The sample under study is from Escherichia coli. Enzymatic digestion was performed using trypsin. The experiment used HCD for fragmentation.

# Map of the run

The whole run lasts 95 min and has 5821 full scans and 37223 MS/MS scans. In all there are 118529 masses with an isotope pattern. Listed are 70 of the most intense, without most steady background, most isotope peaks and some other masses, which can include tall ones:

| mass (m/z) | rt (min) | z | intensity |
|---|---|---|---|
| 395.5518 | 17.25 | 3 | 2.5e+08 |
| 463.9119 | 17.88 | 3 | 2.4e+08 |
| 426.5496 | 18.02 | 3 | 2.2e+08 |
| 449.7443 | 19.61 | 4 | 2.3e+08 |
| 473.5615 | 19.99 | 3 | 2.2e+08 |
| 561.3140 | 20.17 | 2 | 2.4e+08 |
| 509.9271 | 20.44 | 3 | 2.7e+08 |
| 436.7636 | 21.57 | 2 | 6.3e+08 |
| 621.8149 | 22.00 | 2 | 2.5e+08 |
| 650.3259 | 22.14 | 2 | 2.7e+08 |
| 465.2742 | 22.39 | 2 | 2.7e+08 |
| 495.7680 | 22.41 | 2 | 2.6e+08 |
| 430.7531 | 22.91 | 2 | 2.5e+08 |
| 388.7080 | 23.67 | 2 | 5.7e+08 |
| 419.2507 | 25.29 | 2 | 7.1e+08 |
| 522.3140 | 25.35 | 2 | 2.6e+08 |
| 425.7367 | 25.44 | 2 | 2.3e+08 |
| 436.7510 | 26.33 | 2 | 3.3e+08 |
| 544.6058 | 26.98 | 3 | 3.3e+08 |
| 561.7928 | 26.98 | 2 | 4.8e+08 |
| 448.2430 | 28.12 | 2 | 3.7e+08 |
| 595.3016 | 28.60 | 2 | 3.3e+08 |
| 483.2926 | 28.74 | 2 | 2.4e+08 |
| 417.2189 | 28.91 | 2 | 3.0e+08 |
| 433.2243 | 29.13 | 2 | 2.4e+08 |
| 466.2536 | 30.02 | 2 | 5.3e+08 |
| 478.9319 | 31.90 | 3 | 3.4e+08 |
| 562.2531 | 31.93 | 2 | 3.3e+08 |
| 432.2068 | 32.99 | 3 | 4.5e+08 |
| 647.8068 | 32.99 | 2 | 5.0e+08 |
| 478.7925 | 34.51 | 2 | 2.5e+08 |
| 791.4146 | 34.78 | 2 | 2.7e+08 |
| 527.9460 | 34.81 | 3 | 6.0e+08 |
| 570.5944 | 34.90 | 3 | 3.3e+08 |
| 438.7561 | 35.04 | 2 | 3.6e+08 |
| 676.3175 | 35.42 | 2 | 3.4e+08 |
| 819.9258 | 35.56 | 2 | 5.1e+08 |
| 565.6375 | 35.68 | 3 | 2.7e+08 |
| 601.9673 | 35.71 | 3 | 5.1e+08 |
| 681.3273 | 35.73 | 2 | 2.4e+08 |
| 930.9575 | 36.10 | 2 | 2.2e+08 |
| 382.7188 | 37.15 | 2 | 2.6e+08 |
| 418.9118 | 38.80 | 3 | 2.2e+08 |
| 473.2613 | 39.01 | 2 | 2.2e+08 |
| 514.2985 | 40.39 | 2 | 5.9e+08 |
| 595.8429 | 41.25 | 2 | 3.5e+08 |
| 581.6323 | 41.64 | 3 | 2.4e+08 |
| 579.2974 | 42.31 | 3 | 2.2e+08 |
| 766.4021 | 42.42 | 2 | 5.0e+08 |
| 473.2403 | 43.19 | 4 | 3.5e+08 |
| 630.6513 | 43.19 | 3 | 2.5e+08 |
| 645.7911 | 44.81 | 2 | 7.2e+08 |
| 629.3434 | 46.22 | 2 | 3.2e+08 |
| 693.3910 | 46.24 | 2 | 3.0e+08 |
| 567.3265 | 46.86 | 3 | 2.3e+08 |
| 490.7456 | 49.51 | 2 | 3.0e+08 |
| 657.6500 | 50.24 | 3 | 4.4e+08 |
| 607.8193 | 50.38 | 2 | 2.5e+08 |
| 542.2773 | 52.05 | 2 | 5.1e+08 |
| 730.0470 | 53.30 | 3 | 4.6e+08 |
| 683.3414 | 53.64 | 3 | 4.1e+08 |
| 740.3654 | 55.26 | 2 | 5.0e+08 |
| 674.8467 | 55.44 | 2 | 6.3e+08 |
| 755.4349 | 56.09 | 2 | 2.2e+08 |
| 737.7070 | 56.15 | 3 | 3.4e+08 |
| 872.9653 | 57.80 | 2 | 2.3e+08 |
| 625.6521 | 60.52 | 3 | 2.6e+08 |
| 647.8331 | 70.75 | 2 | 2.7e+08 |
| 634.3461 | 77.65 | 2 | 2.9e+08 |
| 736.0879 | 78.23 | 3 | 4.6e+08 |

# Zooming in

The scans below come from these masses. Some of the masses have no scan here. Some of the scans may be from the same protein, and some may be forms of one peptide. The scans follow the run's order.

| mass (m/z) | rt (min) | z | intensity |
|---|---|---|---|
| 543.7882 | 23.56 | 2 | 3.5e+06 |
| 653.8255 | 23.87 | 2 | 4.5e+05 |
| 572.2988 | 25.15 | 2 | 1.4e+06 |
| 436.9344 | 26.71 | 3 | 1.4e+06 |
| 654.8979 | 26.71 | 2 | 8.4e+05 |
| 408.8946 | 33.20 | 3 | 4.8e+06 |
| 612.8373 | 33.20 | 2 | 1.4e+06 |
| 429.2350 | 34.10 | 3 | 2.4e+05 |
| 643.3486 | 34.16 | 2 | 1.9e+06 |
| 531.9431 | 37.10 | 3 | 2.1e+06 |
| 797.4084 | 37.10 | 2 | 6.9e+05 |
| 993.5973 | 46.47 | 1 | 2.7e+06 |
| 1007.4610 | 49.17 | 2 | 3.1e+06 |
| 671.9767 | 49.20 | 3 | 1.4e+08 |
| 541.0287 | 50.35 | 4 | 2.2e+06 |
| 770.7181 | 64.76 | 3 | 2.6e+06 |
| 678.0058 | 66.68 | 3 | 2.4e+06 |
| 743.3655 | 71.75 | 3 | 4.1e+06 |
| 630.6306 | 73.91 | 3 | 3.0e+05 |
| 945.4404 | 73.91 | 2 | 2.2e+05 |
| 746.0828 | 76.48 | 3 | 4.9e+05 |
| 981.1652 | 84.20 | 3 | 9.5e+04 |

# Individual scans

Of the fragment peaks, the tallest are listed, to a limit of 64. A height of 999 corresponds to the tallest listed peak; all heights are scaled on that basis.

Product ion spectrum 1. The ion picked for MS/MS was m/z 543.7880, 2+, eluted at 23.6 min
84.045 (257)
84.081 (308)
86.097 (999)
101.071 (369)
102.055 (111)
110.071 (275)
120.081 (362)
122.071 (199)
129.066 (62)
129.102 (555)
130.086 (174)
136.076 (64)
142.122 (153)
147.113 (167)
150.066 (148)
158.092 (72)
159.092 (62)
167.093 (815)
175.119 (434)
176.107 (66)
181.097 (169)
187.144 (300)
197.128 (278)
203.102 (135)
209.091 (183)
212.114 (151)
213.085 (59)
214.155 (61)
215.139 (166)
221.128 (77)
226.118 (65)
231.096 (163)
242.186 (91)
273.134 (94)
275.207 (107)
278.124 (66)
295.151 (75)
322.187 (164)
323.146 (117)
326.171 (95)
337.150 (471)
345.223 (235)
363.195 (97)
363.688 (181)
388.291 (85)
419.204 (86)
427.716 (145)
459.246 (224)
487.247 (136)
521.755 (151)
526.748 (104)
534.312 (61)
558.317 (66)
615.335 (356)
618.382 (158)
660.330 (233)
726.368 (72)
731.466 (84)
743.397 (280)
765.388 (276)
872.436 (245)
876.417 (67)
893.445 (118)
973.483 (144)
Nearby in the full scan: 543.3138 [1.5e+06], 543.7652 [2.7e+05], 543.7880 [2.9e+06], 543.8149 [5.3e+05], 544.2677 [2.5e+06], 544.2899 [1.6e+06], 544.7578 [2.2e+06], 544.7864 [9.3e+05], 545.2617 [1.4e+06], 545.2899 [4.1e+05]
Interpreted peaks: 84.05 [imm. E-H2O] | 86.10 [imm. L/I] | 101.07 [imm. Q] | 102.06 [imm. E] | 110.07 [imm. H] | 120.08 [imm. F] | 158.09 [y1-NH3] | 175.12 [y1] | 187.14 [a2] | 197.13 [b2-H2O] | 203.10 [internal TE-CO] | 213.09 [internal TE-H2O] | 215.14 [b2] | 231.10 [internal TE] | 322.19 [y2] | 326.17 [b3-H2O] | 363.69 [y6-NH3++] | 427.72 [y7-H2O++] | 459.25 [y3] | 487.25 [y8++] | 558.32 [y4] | 615.34 [y5] | 726.37 [y6-NH3] | 743.40 [y6] | 765.39 [b7] | 872.44 [y7] | 973.48 [y8]
Candidate peptides:
#1 ITEQGVHFR: confident
Protein: Queuine tRNA-ribosyltransferase (tgt, P0A849)

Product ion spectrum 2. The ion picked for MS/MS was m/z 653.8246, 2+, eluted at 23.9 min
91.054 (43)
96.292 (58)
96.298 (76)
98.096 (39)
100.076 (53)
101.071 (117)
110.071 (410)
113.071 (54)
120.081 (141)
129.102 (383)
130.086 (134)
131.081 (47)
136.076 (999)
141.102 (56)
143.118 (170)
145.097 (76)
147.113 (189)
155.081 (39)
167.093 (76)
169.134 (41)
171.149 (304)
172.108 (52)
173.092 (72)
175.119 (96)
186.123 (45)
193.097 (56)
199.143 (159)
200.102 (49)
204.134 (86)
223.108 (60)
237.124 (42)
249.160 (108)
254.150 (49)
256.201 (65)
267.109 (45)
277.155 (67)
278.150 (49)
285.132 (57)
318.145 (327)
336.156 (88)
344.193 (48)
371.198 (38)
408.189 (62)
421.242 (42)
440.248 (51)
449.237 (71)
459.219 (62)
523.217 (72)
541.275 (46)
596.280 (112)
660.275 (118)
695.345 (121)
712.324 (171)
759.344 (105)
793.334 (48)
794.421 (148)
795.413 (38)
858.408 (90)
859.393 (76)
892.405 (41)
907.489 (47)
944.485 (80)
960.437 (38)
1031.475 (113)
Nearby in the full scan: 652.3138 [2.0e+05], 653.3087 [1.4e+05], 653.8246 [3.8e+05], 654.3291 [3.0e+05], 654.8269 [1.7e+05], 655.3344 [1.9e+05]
Interpreted peaks: 110.07 [imm. H] | 129.10 [y1-H2O] | 130.09 [y1-NH3] | 136.08 [imm. Y] | 145.10 [a2] | 147.11 [y1] | 155.08 [b2-H2O] | 171.15 [internal VV-CO] | 173.09 [b2] | 186.12 [y2-H2O] | 199.14 [internal VV] | 204.13 [y2] | 249.16 [internal YI-CO] | 277.16 [internal YI] | 318.15 [b3-H2O] | 336.16 [b3] | 344.19 [y4-CH4SO] | 408.19 [y4] | 421.24 [a4] | 449.24 [b4] | 459.22 [y5-CH4SO] | 523.22 [y5] | 596.28 [y6-CH4SO] | 660.28 [y6] | 695.35 [y7-CH4SO] | 759.34 [y7] | 858.41 [y8]
Candidate peptides:
#1 ATYIVVHDGM(+15.99)GK: confident
Protein: Uncharacterized Nudix hydrolase YfcD (yfcD, P65558)

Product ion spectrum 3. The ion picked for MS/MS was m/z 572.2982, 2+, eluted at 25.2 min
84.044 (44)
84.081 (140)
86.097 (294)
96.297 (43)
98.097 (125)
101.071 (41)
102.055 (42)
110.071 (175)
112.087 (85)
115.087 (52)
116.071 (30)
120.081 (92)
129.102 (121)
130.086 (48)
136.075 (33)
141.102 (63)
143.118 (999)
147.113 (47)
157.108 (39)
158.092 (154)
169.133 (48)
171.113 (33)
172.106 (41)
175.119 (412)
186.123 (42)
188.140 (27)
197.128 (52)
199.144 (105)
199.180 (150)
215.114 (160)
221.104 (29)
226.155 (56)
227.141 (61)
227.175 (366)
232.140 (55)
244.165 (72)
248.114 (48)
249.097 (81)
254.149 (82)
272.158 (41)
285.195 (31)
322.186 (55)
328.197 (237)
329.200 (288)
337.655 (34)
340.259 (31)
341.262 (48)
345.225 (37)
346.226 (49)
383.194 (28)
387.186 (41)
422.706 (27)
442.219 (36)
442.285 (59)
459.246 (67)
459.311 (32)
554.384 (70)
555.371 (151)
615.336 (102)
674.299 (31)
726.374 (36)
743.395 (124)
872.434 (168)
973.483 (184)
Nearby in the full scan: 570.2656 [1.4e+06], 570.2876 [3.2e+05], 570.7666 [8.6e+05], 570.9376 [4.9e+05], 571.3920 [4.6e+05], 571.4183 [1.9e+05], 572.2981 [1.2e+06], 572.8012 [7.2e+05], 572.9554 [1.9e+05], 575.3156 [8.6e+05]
Compared with scan 1, this peptide measures about 57.02 Da heavier. The peaks in common include that scan's y1, y2, y3, y5, y6, y7 and y8. Shifted by that mass: scan 1's b2 to 272.16.
Interpreted peaks: 84.04 [imm. E-H2O] | 86.10 [imm. L/I] | 101.07 [imm. Q] | 102.06 [imm. E] | 110.07 [imm. H] | 112.09 [imm. R-NH3] | 120.08 [imm. F] | 143.12 [a1] | 157.11 [y1-H2O] | 158.09 [y1-NH3] | 171.11 [b1] | 175.12 [y1] | 244.17 [a2] | 254.15 [b2-H2O] | 272.16 [b2] | 322.19 [y2] | 383.19 [b3-H2O] | 442.22 [y3-NH3] | 459.25 [y3] | 615.34 [y5] | 726.37 [y6-NH3] | 743.40 [y6] | 872.43 [y7] | 973.48 [y8]
Candidate peptides:
#1 (+57.02)-ITEQGVHFR: fairly confident
Protein: Queuine tRNA-ribosyltransferase (tgt, P0A849)

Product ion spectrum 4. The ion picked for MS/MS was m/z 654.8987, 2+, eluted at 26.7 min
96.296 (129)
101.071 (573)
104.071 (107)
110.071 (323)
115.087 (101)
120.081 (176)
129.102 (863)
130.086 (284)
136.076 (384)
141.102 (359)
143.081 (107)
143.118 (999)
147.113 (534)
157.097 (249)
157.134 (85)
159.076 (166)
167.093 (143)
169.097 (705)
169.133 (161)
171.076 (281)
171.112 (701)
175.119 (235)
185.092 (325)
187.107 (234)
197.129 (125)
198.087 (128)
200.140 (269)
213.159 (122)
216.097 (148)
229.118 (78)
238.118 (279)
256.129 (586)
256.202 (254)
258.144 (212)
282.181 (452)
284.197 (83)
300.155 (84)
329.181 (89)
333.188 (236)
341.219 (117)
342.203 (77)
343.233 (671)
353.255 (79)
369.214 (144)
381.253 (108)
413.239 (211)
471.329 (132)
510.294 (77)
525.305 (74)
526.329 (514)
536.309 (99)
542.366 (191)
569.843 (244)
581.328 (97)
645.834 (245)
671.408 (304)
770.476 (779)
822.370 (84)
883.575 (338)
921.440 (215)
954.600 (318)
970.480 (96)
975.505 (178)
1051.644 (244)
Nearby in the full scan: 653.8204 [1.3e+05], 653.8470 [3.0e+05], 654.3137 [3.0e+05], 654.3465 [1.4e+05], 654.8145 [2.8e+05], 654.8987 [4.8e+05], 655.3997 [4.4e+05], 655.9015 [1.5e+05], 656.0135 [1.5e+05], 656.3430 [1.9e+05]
Interpreted peaks: 129.10 [y1-H2O] | 130.09 [y1-NH3] | 143.12 [a2] | 147.11 [y1] | 171.11 [b2] | 238.12 [internal ASP-H2O] | 256.13 [internal ASP] | 258.14 [b3] | 282.18 [internal PAI] | 284.20 [internal AIV] | 300.16 [internal VEA] | 329.18 [internal EAK] | 342.20 [internal IVE] | 343.23 [y3] | 369.21 [internal SPAI] | 413.24 [internal AIVE] | 471.33 [y4] | 510.29 [internal PAIVE] | 526.33 [y10++] | 542.37 [y5] | 569.84 [y11++] | 581.33 [internal PAIVEA] | 671.41 [y6] | 770.48 [y7] | 954.60 [y9] | 1051.64 [y10]
Candidate peptides:
#1 VASPAIVEAKPVK: confident
Protein: Negative modulator of initiation of replication (seqA, P0AFY8)

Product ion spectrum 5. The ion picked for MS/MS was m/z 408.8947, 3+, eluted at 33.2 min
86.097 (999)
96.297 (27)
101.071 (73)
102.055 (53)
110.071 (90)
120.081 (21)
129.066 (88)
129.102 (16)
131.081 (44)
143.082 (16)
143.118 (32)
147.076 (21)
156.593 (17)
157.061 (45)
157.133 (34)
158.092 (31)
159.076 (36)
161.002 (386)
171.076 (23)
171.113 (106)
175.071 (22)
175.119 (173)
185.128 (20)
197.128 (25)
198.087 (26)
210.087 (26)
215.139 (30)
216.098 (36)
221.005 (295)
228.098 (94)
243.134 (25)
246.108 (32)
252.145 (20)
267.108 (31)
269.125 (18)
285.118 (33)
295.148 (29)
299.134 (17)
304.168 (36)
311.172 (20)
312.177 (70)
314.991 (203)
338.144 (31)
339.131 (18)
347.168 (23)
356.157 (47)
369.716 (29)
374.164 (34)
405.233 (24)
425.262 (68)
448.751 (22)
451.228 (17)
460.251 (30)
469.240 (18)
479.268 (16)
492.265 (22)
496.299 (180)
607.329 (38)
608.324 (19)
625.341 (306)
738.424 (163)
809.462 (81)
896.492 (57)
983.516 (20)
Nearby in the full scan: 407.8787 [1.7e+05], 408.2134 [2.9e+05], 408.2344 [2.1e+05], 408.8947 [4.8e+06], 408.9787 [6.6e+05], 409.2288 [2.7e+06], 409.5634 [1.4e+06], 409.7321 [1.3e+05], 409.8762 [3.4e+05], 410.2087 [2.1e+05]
Interpreted peaks: 86.10 [imm. L/I] | 101.07 [internal GA-CO] | 102.06 [imm. E] | 110.07 [imm. H] | 129.07 [internal GA] | 131.08 [internal AS-CO] | 143.12 [a2] | 147.08 [internal SS-CO] | 156.59 [y2++] | 157.06 [internal SS-H2O] | 157.13 [internal AI-CO] | 158.09 [y1-NH3] | 159.08 [internal AS] | 171.11 [b2] | 175.07 [internal SS] | 175.12 [y1] | 185.13 [internal AI] | 198.09 [internal GAS-H2O] | 215.14 [internal IE-CO] | 216.10 [internal GAS] | 228.10 [internal ASS-H2O] | 243.13 [internal IE] | 246.11 [internal ASS] | 295.15 [y2-NH3] | 304.17 [y5-H2O++] | 311.17 [b4-H2O] | 312.18 [y2] | 369.72 [y6++] | 405.23 [y7++] | 425.26 [y3] | 448.75 [y8++] | 451.23 [internal EALH] | 469.24 [b6-H2O] | 479.27 [y4-NH3] | 492.27 [y9++] | 496.30 [y4] | 607.33 [y5-H2O] | 625.34 [y5] | 738.42 [y6] | 809.46 [y7] | 896.49 [y8] | 983.52 [y9]
Candidate peptides:
#1 IGASSAIEALHR: confident
Protein: Putative glutamate--cysteine ligase 2 (ybdK, Q8XBX1)

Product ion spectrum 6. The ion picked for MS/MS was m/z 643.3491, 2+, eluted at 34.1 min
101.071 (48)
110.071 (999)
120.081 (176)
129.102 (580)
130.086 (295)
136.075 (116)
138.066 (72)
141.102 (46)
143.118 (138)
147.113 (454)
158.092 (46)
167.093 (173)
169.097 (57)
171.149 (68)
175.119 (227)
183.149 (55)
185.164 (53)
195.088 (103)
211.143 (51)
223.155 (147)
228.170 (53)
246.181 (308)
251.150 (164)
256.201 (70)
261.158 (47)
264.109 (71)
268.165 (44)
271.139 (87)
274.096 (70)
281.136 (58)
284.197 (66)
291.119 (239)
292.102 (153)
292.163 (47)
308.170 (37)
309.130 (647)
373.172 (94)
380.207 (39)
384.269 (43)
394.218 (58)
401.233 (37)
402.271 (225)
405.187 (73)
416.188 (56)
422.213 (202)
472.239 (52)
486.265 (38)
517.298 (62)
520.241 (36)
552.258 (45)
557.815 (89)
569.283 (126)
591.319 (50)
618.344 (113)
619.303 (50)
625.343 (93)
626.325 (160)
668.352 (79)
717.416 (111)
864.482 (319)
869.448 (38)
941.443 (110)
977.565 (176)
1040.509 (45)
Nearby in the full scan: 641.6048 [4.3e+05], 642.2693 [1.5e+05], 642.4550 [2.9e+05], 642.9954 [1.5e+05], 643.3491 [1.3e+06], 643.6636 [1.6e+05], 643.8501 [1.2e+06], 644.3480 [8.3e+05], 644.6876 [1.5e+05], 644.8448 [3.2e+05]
Interpreted peaks: 110.07 [imm. H] | 120.08 [imm. F] | 129.10 [y1-H2O] | 130.09 [y1-NH3] | 147.11 [y1] | 167.09 [internal GH-CO] | 195.09 [internal GH] | 223.16 [internal HL-CO] | 228.17 [y2-H2O] | 246.18 [y2] | 251.15 [internal HL] | 261.16 [internal LF] | 281.14 [a3] | 291.12 [b3-H2O] | 292.10 [b3-NH3] | 308.17 [internal GHL] | 309.13 [b3] | 373.17 [internal VTDG] | 394.22 [a4] | 402.27 [y4] | 405.19 [b4-NH3] | 422.21 [b4] | 517.30 [y5] | 552.26 [b5-NH3] | 557.82 [y10++] | 569.28 [b5] | 618.34 [y6] | 668.35 [b6] | 717.42 [y7] | 864.48 [y8] | 941.44 [b9] | 977.57 [y9] | 1040.51 [b10]
Candidate peptides:
#1 NGHLFVTDGVVK: confident
Protein: Queuine tRNA-ribosyltransferase (tgt, P0A849)

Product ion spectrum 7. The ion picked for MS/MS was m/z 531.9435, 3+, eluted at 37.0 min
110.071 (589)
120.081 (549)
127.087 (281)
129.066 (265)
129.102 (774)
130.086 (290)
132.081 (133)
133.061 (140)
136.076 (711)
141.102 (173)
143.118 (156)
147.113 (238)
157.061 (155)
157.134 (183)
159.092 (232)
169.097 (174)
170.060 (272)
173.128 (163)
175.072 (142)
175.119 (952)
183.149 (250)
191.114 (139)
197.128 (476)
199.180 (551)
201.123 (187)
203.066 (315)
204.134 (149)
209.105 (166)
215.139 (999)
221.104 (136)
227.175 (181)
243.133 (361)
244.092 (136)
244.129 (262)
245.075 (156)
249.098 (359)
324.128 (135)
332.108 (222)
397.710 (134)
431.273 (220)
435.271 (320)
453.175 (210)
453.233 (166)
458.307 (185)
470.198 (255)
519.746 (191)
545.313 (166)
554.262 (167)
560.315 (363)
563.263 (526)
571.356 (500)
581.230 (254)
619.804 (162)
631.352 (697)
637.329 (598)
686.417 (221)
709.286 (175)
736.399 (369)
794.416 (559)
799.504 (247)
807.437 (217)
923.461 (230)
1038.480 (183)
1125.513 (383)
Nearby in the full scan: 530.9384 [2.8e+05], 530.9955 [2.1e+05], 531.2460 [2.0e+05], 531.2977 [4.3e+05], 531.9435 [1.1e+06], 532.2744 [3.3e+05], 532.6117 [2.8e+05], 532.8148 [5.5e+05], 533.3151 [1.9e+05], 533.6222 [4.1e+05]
Interpreted peaks: 136.08 [imm. Y] | 175.12 [y1] | 215.14 [a2] | 243.13 [b2] | 332.11 [internal SDE] | 397.71 [y6++] | 431.27 [y3] | 519.75 [y8++] | 554.26 [y9-H2O++] | 560.32 [y4] | 563.26 [y9++] | 619.80 [y10++] | 631.35 [y5] | 794.42 [y6] | 923.46 [y7] | 1038.48 [y8] | 1125.51 [y9]
Candidate peptides:
#1 ELLLSDEYAEQKR: confident
Protein: Negative modulator of initiation of replication (seqA, P0AFY8)

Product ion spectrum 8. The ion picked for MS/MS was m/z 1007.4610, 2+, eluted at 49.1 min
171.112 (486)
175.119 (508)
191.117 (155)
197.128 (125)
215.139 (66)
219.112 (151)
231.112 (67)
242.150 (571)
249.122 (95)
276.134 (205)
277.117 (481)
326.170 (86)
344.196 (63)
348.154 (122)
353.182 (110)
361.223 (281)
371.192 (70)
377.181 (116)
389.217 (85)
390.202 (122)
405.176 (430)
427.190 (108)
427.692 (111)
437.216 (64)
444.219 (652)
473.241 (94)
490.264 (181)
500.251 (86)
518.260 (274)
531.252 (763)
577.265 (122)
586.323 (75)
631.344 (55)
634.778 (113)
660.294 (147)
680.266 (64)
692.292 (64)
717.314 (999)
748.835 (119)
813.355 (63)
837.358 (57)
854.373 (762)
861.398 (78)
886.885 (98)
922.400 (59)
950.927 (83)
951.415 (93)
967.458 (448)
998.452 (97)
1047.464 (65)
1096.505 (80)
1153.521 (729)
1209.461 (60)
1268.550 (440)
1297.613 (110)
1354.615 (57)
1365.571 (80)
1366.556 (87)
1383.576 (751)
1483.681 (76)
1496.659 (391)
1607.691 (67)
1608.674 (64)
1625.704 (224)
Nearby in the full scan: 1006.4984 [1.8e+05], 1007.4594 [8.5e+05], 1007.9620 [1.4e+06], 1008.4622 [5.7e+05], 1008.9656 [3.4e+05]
Interpreted peaks: 171.11 [b2] | 175.12 [y1] | 191.12 [internal AF-CO] | 219.11 [internal AF] | 242.15 [b3] | 249.12 [internal FE-CO] | 276.13 [internal GAF] | 277.12 [internal FE] | 348.15 [internal AFE] | 361.22 [a4] | 389.22 [b4] | 390.20 [internal FEI] | 405.18 [internal GAFE] | 427.19 [y4-NH3] | 437.22 [internal GELH] | 444.22 [y4] | 490.26 [a5] | 500.25 [b5-H2O] | 518.26 [b5] | 531.25 [y5] | 577.27 [y11++] | 631.34 [b6] | 634.78 [y12++] | 660.29 [y6] | 692.29 [y13++] | 717.31 [y7] | 748.84 [y14++] | 813.36 [y15++] | 854.37 [y8] | 861.40 [b8] | 886.89 [y16++] | 922.40 [y17++] | 950.93 [y18++] | 967.46 [y9] | 998.45 [precursor-H2O++] | 1047.46 [b10] | 1096.51 [y10] | 1153.52 [y11] | 1268.55 [y12] | 1297.61 [b12] | 1354.62 [b13] | 1365.57 [y13-H2O] | 1366.56 [y13-NH3] | 1383.58 [y13] | 1483.68 [b14] | 1496.66 [y14] | 1607.69 [y15-H2O] | 1608.67 [y15-NH3] | 1625.70 [y15]
Candidate peptides:
#1 IGAFEIDDGELHGESPGDR: confident
Protein: Uncharacterized protein YebV (yebV, P64503)

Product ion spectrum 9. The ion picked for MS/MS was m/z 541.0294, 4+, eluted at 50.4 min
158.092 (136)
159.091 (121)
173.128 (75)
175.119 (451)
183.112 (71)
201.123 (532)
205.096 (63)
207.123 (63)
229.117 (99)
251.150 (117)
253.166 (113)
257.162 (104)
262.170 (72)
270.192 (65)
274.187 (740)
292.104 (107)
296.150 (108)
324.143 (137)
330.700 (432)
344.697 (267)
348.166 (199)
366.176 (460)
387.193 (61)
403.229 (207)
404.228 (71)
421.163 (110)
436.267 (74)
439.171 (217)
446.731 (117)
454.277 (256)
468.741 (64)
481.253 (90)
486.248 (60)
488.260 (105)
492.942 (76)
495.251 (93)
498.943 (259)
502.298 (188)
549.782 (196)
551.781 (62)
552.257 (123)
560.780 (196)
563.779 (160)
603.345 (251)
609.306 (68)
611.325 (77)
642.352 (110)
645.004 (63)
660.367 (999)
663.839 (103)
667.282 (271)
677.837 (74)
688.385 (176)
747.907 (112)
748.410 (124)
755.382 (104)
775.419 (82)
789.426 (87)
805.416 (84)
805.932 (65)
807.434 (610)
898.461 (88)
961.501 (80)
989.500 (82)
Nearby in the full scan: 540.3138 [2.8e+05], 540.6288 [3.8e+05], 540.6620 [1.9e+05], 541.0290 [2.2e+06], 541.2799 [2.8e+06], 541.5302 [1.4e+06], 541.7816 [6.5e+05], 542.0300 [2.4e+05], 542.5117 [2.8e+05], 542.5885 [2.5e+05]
Interpreted peaks: 158.09 [y1-NH3] | 159.09 [imm. W] | 175.12 [y1] | 201.12 [a2] | 205.10 [internal FG] | 229.12 [b2] | 251.15 [internal LH] | 257.16 [y2-NH3] | 270.19 [internal IR] | 274.19 [y2] | 296.15 [internal HW-CO] | 324.14 [internal HW] | 348.17 [b3-H2O] | 366.18 [b3] | 403.23 [y3] | 439.17 [internal HWD] | 454.28 [internal IRPS] | 468.74 [b7++] | 498.94 [y13+++] | 502.30 [y4] | 551.78 [b9-H2O++] | 552.26 [b4] | 560.78 [b9++] | 603.35 [y5] | 609.31 [b10++] | 642.35 [y6-H2O] | 645.00 [y16+++] | 660.37 [y6] | 667.28 [b5] | 677.84 [b11++] | 747.91 [y13++] | 748.41 [y13++ M+1] | 789.43 [y7-H2O] | 805.42 [y14++] | 807.43 [y7] | 898.46 [y15++]
Candidate peptides:
#1 DLHWDIRPSPHFGTVEVR: confident
Protein: Putative glutamate--cysteine ligase 2 (ybdK, Q8XBX1)

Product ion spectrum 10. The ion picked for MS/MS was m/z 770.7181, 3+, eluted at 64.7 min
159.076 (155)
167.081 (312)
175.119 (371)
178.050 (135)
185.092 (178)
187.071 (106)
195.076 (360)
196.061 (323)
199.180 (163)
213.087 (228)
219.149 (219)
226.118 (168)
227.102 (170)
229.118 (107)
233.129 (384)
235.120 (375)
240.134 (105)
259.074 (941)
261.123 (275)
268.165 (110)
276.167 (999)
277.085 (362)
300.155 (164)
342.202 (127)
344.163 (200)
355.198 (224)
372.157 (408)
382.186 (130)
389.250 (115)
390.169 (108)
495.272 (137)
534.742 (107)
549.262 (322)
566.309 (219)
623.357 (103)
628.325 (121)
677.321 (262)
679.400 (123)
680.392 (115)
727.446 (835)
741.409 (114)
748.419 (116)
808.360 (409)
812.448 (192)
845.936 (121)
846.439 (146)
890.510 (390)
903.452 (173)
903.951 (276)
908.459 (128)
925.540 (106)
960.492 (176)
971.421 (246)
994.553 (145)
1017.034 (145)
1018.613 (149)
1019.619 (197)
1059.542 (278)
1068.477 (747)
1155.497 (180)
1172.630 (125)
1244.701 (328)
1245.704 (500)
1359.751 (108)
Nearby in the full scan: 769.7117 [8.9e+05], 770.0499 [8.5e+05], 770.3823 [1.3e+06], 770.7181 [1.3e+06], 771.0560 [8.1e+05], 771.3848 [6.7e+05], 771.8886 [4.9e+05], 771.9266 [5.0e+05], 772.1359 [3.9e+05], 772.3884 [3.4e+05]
Interpreted peaks: 175.12 [y1] | 219.15 [a2] | 276.17 [y2] | 382.19 [internal PHF] | 495.27 [internal PHFI] | 534.74 [y9++] | 549.26 [y5] | 566.31 [internal PHFIA] | 628.33 [b5] | 677.32 [y6] | 741.41 [b6] | 808.36 [y7] | 812.45 [b7] | 971.42 [y8] | 994.55 [b9-H2O] | 1068.48 [y9]
Candidate peptides:
#1 FVPHFIALSAASPYMQGTDTR as its M+1 isotope: confident
Protein: Putative glutamate--cysteine ligase 2 (ybdK, Q8XBX1)

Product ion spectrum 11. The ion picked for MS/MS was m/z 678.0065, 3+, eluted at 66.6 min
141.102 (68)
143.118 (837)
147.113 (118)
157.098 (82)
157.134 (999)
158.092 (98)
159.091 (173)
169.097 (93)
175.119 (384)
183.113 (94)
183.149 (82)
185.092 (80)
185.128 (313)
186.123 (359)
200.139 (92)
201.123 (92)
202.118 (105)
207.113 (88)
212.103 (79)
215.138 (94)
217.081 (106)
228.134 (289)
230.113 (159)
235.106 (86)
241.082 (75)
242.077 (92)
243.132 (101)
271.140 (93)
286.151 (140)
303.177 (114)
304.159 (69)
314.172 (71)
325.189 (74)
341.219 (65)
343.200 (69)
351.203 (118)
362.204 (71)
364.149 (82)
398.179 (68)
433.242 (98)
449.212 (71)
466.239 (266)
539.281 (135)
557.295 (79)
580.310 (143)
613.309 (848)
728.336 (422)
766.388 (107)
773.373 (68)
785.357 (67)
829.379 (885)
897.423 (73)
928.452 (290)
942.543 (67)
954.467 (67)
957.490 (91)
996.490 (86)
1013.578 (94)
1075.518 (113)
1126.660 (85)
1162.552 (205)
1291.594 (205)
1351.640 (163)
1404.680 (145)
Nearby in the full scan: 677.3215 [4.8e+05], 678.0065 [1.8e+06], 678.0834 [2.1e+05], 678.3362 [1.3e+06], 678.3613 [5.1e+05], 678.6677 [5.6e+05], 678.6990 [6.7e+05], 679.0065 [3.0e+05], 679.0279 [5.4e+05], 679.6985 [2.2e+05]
Interpreted peaks: 157.13 [a2] | 158.09 [y1-NH3] | 175.12 [y1] | 183.11 [internal VT-H2O] | 185.13 [b2] | 186.12 [internal GK] | 201.12 [internal VT] | 207.11 [internal SF-CO] | 215.14 [internal IE-CO] | 217.08 [internal ES] | 235.11 [internal SF] | 243.13 [internal IE] | 286.15 [y2-NH3] | 303.18 [y2] | 314.17 [b3] | 362.20 [b7-H2O++] | 364.15 [internal ESF] | 449.21 [y3-NH3] | 466.24 [y3] | 613.31 [y4] | 728.34 [y5] | 829.38 [y6] | 928.45 [y7] | 957.49 [b9] | 1075.52 [y8] | 1162.55 [y9] | 1291.59 [y10] | 1404.68 [y11]
Candidate peptides:
#1 AIEEGKLESFVTDFYQR: confident
Protein: Queuine tRNA-ribosyltransferase (tgt, P0A849)

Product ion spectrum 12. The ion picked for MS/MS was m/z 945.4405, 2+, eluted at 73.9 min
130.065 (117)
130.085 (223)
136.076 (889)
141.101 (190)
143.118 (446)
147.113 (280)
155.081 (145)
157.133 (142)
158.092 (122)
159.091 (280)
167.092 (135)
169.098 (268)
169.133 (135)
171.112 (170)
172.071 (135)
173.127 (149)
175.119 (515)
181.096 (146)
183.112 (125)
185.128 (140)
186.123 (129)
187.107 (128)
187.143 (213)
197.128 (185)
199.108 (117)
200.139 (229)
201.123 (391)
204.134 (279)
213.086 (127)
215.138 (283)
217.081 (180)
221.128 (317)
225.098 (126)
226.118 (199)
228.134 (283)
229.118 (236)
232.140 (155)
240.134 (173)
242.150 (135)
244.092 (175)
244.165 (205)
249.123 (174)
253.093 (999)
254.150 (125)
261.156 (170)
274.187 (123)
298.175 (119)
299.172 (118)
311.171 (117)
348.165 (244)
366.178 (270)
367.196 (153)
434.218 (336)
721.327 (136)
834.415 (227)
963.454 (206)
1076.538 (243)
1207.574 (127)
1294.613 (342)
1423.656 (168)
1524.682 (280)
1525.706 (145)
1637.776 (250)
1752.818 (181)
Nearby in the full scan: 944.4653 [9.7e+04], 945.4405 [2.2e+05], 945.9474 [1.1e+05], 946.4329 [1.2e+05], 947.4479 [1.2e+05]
Interpreted peaks: 158.09 [y1-NH3] | 175.12 [y1] | 225.10 [a2] | 253.09 [b2] | 348.17 [b3-H2O] | 366.18 [b3] | 434.22 [y3] | 721.33 [y6] | 834.42 [y7] | 963.45 [y8] | 1076.54 [y9] | 1207.57 [y10] | 1294.61 [y11] | 1423.66 [y12] | 1637.78 [y14] | 1752.82 [y15]
Candidate peptides:
#1 HDITESMLELATDVC(+57.02)R: confident
Protein: Putative glutamate--cysteine ligase 2 (ybdK, Q8XBX1)

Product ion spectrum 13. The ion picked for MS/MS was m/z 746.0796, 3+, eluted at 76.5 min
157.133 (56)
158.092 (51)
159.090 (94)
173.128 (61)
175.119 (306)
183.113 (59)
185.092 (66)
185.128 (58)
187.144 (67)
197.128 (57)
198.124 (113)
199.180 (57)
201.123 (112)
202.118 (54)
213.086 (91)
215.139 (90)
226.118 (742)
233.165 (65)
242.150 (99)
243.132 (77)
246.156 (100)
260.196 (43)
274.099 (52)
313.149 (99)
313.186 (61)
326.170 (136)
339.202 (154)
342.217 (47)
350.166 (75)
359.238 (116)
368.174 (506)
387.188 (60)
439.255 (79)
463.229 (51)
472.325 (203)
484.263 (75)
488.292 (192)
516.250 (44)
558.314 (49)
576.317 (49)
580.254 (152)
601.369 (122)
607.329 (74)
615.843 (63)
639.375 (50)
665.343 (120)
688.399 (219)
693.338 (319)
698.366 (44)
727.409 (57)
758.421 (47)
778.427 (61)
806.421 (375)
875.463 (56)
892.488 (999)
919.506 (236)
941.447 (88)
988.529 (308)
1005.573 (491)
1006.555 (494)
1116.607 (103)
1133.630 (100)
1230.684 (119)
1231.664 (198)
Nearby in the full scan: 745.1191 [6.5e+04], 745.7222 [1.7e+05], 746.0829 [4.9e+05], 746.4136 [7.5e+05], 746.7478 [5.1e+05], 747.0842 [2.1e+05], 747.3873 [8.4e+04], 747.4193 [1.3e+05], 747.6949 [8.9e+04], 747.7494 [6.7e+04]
Interpreted peaks: 157.13 [internal LA-CO] | 158.09 [y1-NH3] | 173.13 [internal LS-CO] | 175.12 [y1] | 183.11 [internal LS-H2O] | 185.09 [internal SP] | 185.13 [internal LA] | 198.12 [internal PQ-CO] | 201.12 [internal LS] | 213.09 [internal PD] | 215.14 [internal EI-CO] | 226.12 [internal PQ] | 242.15 [internal QL] | 243.13 [internal EI] | 246.16 [y2] | 313.15 [internal SPQ] | 326.17 [internal PDI] | 339.20 [internal PQL] | 342.22 [y3-NH3] | 350.17 [b3-H2O] | 359.24 [y3] | 368.17 [b3] | 387.19 [internal GSEI] | 439.26 [internal PDII] | 463.23 [internal HPDI] | 472.33 [y4] | 558.31 [y10-H2O++] | 580.25 [b5] | 601.37 [y5] | 607.33 [b11-H2O++] | 615.84 [y11++] | 639.38 [internal PDIILS] | 665.34 [a6] | 688.40 [y6] | 693.34 [b6] | 727.41 [y7-H2O] | 778.43 [a7] | 806.42 [b7] | 875.46 [y8-NH3] | 892.49 [y8] | 919.51 [b8] | 988.53 [b9-H2O] | 1005.57 [y9] | 1116.61 [y10-NH3] | 1133.63 [y10] | 1230.68 [y11]
Candidate peptides:
#1 MVHPDIILSPQLFGSEILAR: confident
Protein: Voltage-gated potassium channel Kch (kch, P31069)

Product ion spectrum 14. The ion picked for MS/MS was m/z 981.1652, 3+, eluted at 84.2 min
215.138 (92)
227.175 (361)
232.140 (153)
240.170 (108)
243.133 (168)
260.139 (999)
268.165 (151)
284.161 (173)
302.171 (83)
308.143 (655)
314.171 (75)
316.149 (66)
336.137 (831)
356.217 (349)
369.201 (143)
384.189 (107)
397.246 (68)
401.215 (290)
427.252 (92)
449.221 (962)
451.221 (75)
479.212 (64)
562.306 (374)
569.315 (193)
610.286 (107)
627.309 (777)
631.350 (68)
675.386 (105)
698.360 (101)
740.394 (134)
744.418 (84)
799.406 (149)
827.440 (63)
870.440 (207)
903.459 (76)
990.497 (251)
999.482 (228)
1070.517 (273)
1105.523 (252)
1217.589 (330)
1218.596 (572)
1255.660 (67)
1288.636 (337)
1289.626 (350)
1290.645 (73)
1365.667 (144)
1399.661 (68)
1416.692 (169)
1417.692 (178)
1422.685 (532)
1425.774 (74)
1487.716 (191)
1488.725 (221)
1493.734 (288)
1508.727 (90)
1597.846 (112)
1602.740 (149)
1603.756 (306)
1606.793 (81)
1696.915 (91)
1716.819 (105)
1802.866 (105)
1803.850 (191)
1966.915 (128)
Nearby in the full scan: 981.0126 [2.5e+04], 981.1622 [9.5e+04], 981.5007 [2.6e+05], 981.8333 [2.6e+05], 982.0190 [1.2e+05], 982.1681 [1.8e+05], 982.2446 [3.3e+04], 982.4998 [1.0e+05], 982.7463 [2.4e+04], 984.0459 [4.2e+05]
Interpreted peaks: 215.14 [internal TL] | 227.18 [internal LL] | 232.14 [y2] | 284.16 [internal LST-H2O] | 302.17 [internal LST] | 308.14 [a2] | 316.15 [internal SLD] | 336.14 [b2] | 369.20 [y3] | 449.22 [b3] | 479.21 [internal YSLD] | 562.31 [b4] | 569.32 [y5] | 675.39 [b5] | 698.36 [y6] | 744.42 [b6-H2O] | 799.41 [y7] | 870.44 [y8] | 999.48 [y9] | 1070.52 [y10] | 1217.59 [y11] | 1288.64 [y12] | 1399.66 [y13-NH3] | 1416.69 [y13] | 1417.69 [y13 M+1] | 1487.72 [y14] | 1488.73 [y14 M+1] | 1602.74 [y15] | 1802.87 [y17]
Candidate peptides:
#1 (+57.02)-FMLLLSTLYSLDAQAFAEATESLHGR: leaning
Protein: Negative modulator of initiation of replication (seqA, P0AFY8), if the peptide is right

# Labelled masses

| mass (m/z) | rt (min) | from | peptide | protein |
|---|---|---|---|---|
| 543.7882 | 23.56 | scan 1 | ITEQGVHFR | tgt |
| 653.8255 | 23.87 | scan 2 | ATYIVVHDGM(+15.99)GK | yfcD |
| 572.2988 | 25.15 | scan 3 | (+57.02)-ITEQGVHFR | tgt |
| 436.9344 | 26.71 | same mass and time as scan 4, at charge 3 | VASPAIVEAKPVK | seqA |
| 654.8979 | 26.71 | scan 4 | VASPAIVEAKPVK | seqA |
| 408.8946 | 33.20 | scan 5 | IGASSAIEALHR | ybdK |
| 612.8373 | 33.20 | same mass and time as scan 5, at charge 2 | IGASSAIEALHR | ybdK |
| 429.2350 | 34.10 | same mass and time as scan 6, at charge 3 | NGHLFVTDGVVK | tgt |
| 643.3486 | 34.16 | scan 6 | NGHLFVTDGVVK | tgt |
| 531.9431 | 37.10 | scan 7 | ELLLSDEYAEQKR | seqA |
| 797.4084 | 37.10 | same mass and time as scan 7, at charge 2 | ELLLSDEYAEQKR | seqA |
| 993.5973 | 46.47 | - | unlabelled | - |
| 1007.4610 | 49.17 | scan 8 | IGAFEIDDGELHGESPGDR | yebV |
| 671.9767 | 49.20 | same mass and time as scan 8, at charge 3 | IGAFEIDDGELHGESPGDR | yebV |
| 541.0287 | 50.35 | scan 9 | DLHWDIRPSPHFGTVEVR | ybdK |
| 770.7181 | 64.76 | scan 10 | FVPHFIALSAASPYMQGTDTR as its M+1 isotope | ybdK |
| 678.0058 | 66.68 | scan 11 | AIEEGKLESFVTDFYQR | tgt |
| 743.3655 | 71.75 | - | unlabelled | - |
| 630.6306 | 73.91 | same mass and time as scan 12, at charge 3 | HDITESMLELATDVC(+57.02)R | ybdK |
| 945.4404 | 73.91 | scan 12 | HDITESMLELATDVC(+57.02)R | ybdK |
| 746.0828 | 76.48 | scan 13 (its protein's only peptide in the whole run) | MVHPDIILSPQLFGSEILAR | kch (rests on one peptide) |
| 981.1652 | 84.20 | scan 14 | (+57.02)-FMLLLSTLYSLDAQAFAEATESLHGR (uncertain) | seqA, if the peptide is right |

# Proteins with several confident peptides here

- Scans 1, 3, 6 and 11: 3 peptides of Queuine tRNA-ribosyltransferase (tgt, P0A849). These scans cover residues 104-112, 274-285 and 348-364 of its 375 residues.
- Scans 4 and 7: 2 peptides of Negative modulator of initiation of replication (seqA, P0AFY8). These scans cover residues 51-63 and 74-86 of its 181 residues. Scan 14 may belong here too.
- Scans 5, 9, 10 and 12: 4 peptides of Putative glutamate--cysteine ligase 2 (ybdK, Q8XBX1). These scans cover residues 52-67, 157-177, 222-239 and 325-336 of its 372 residues.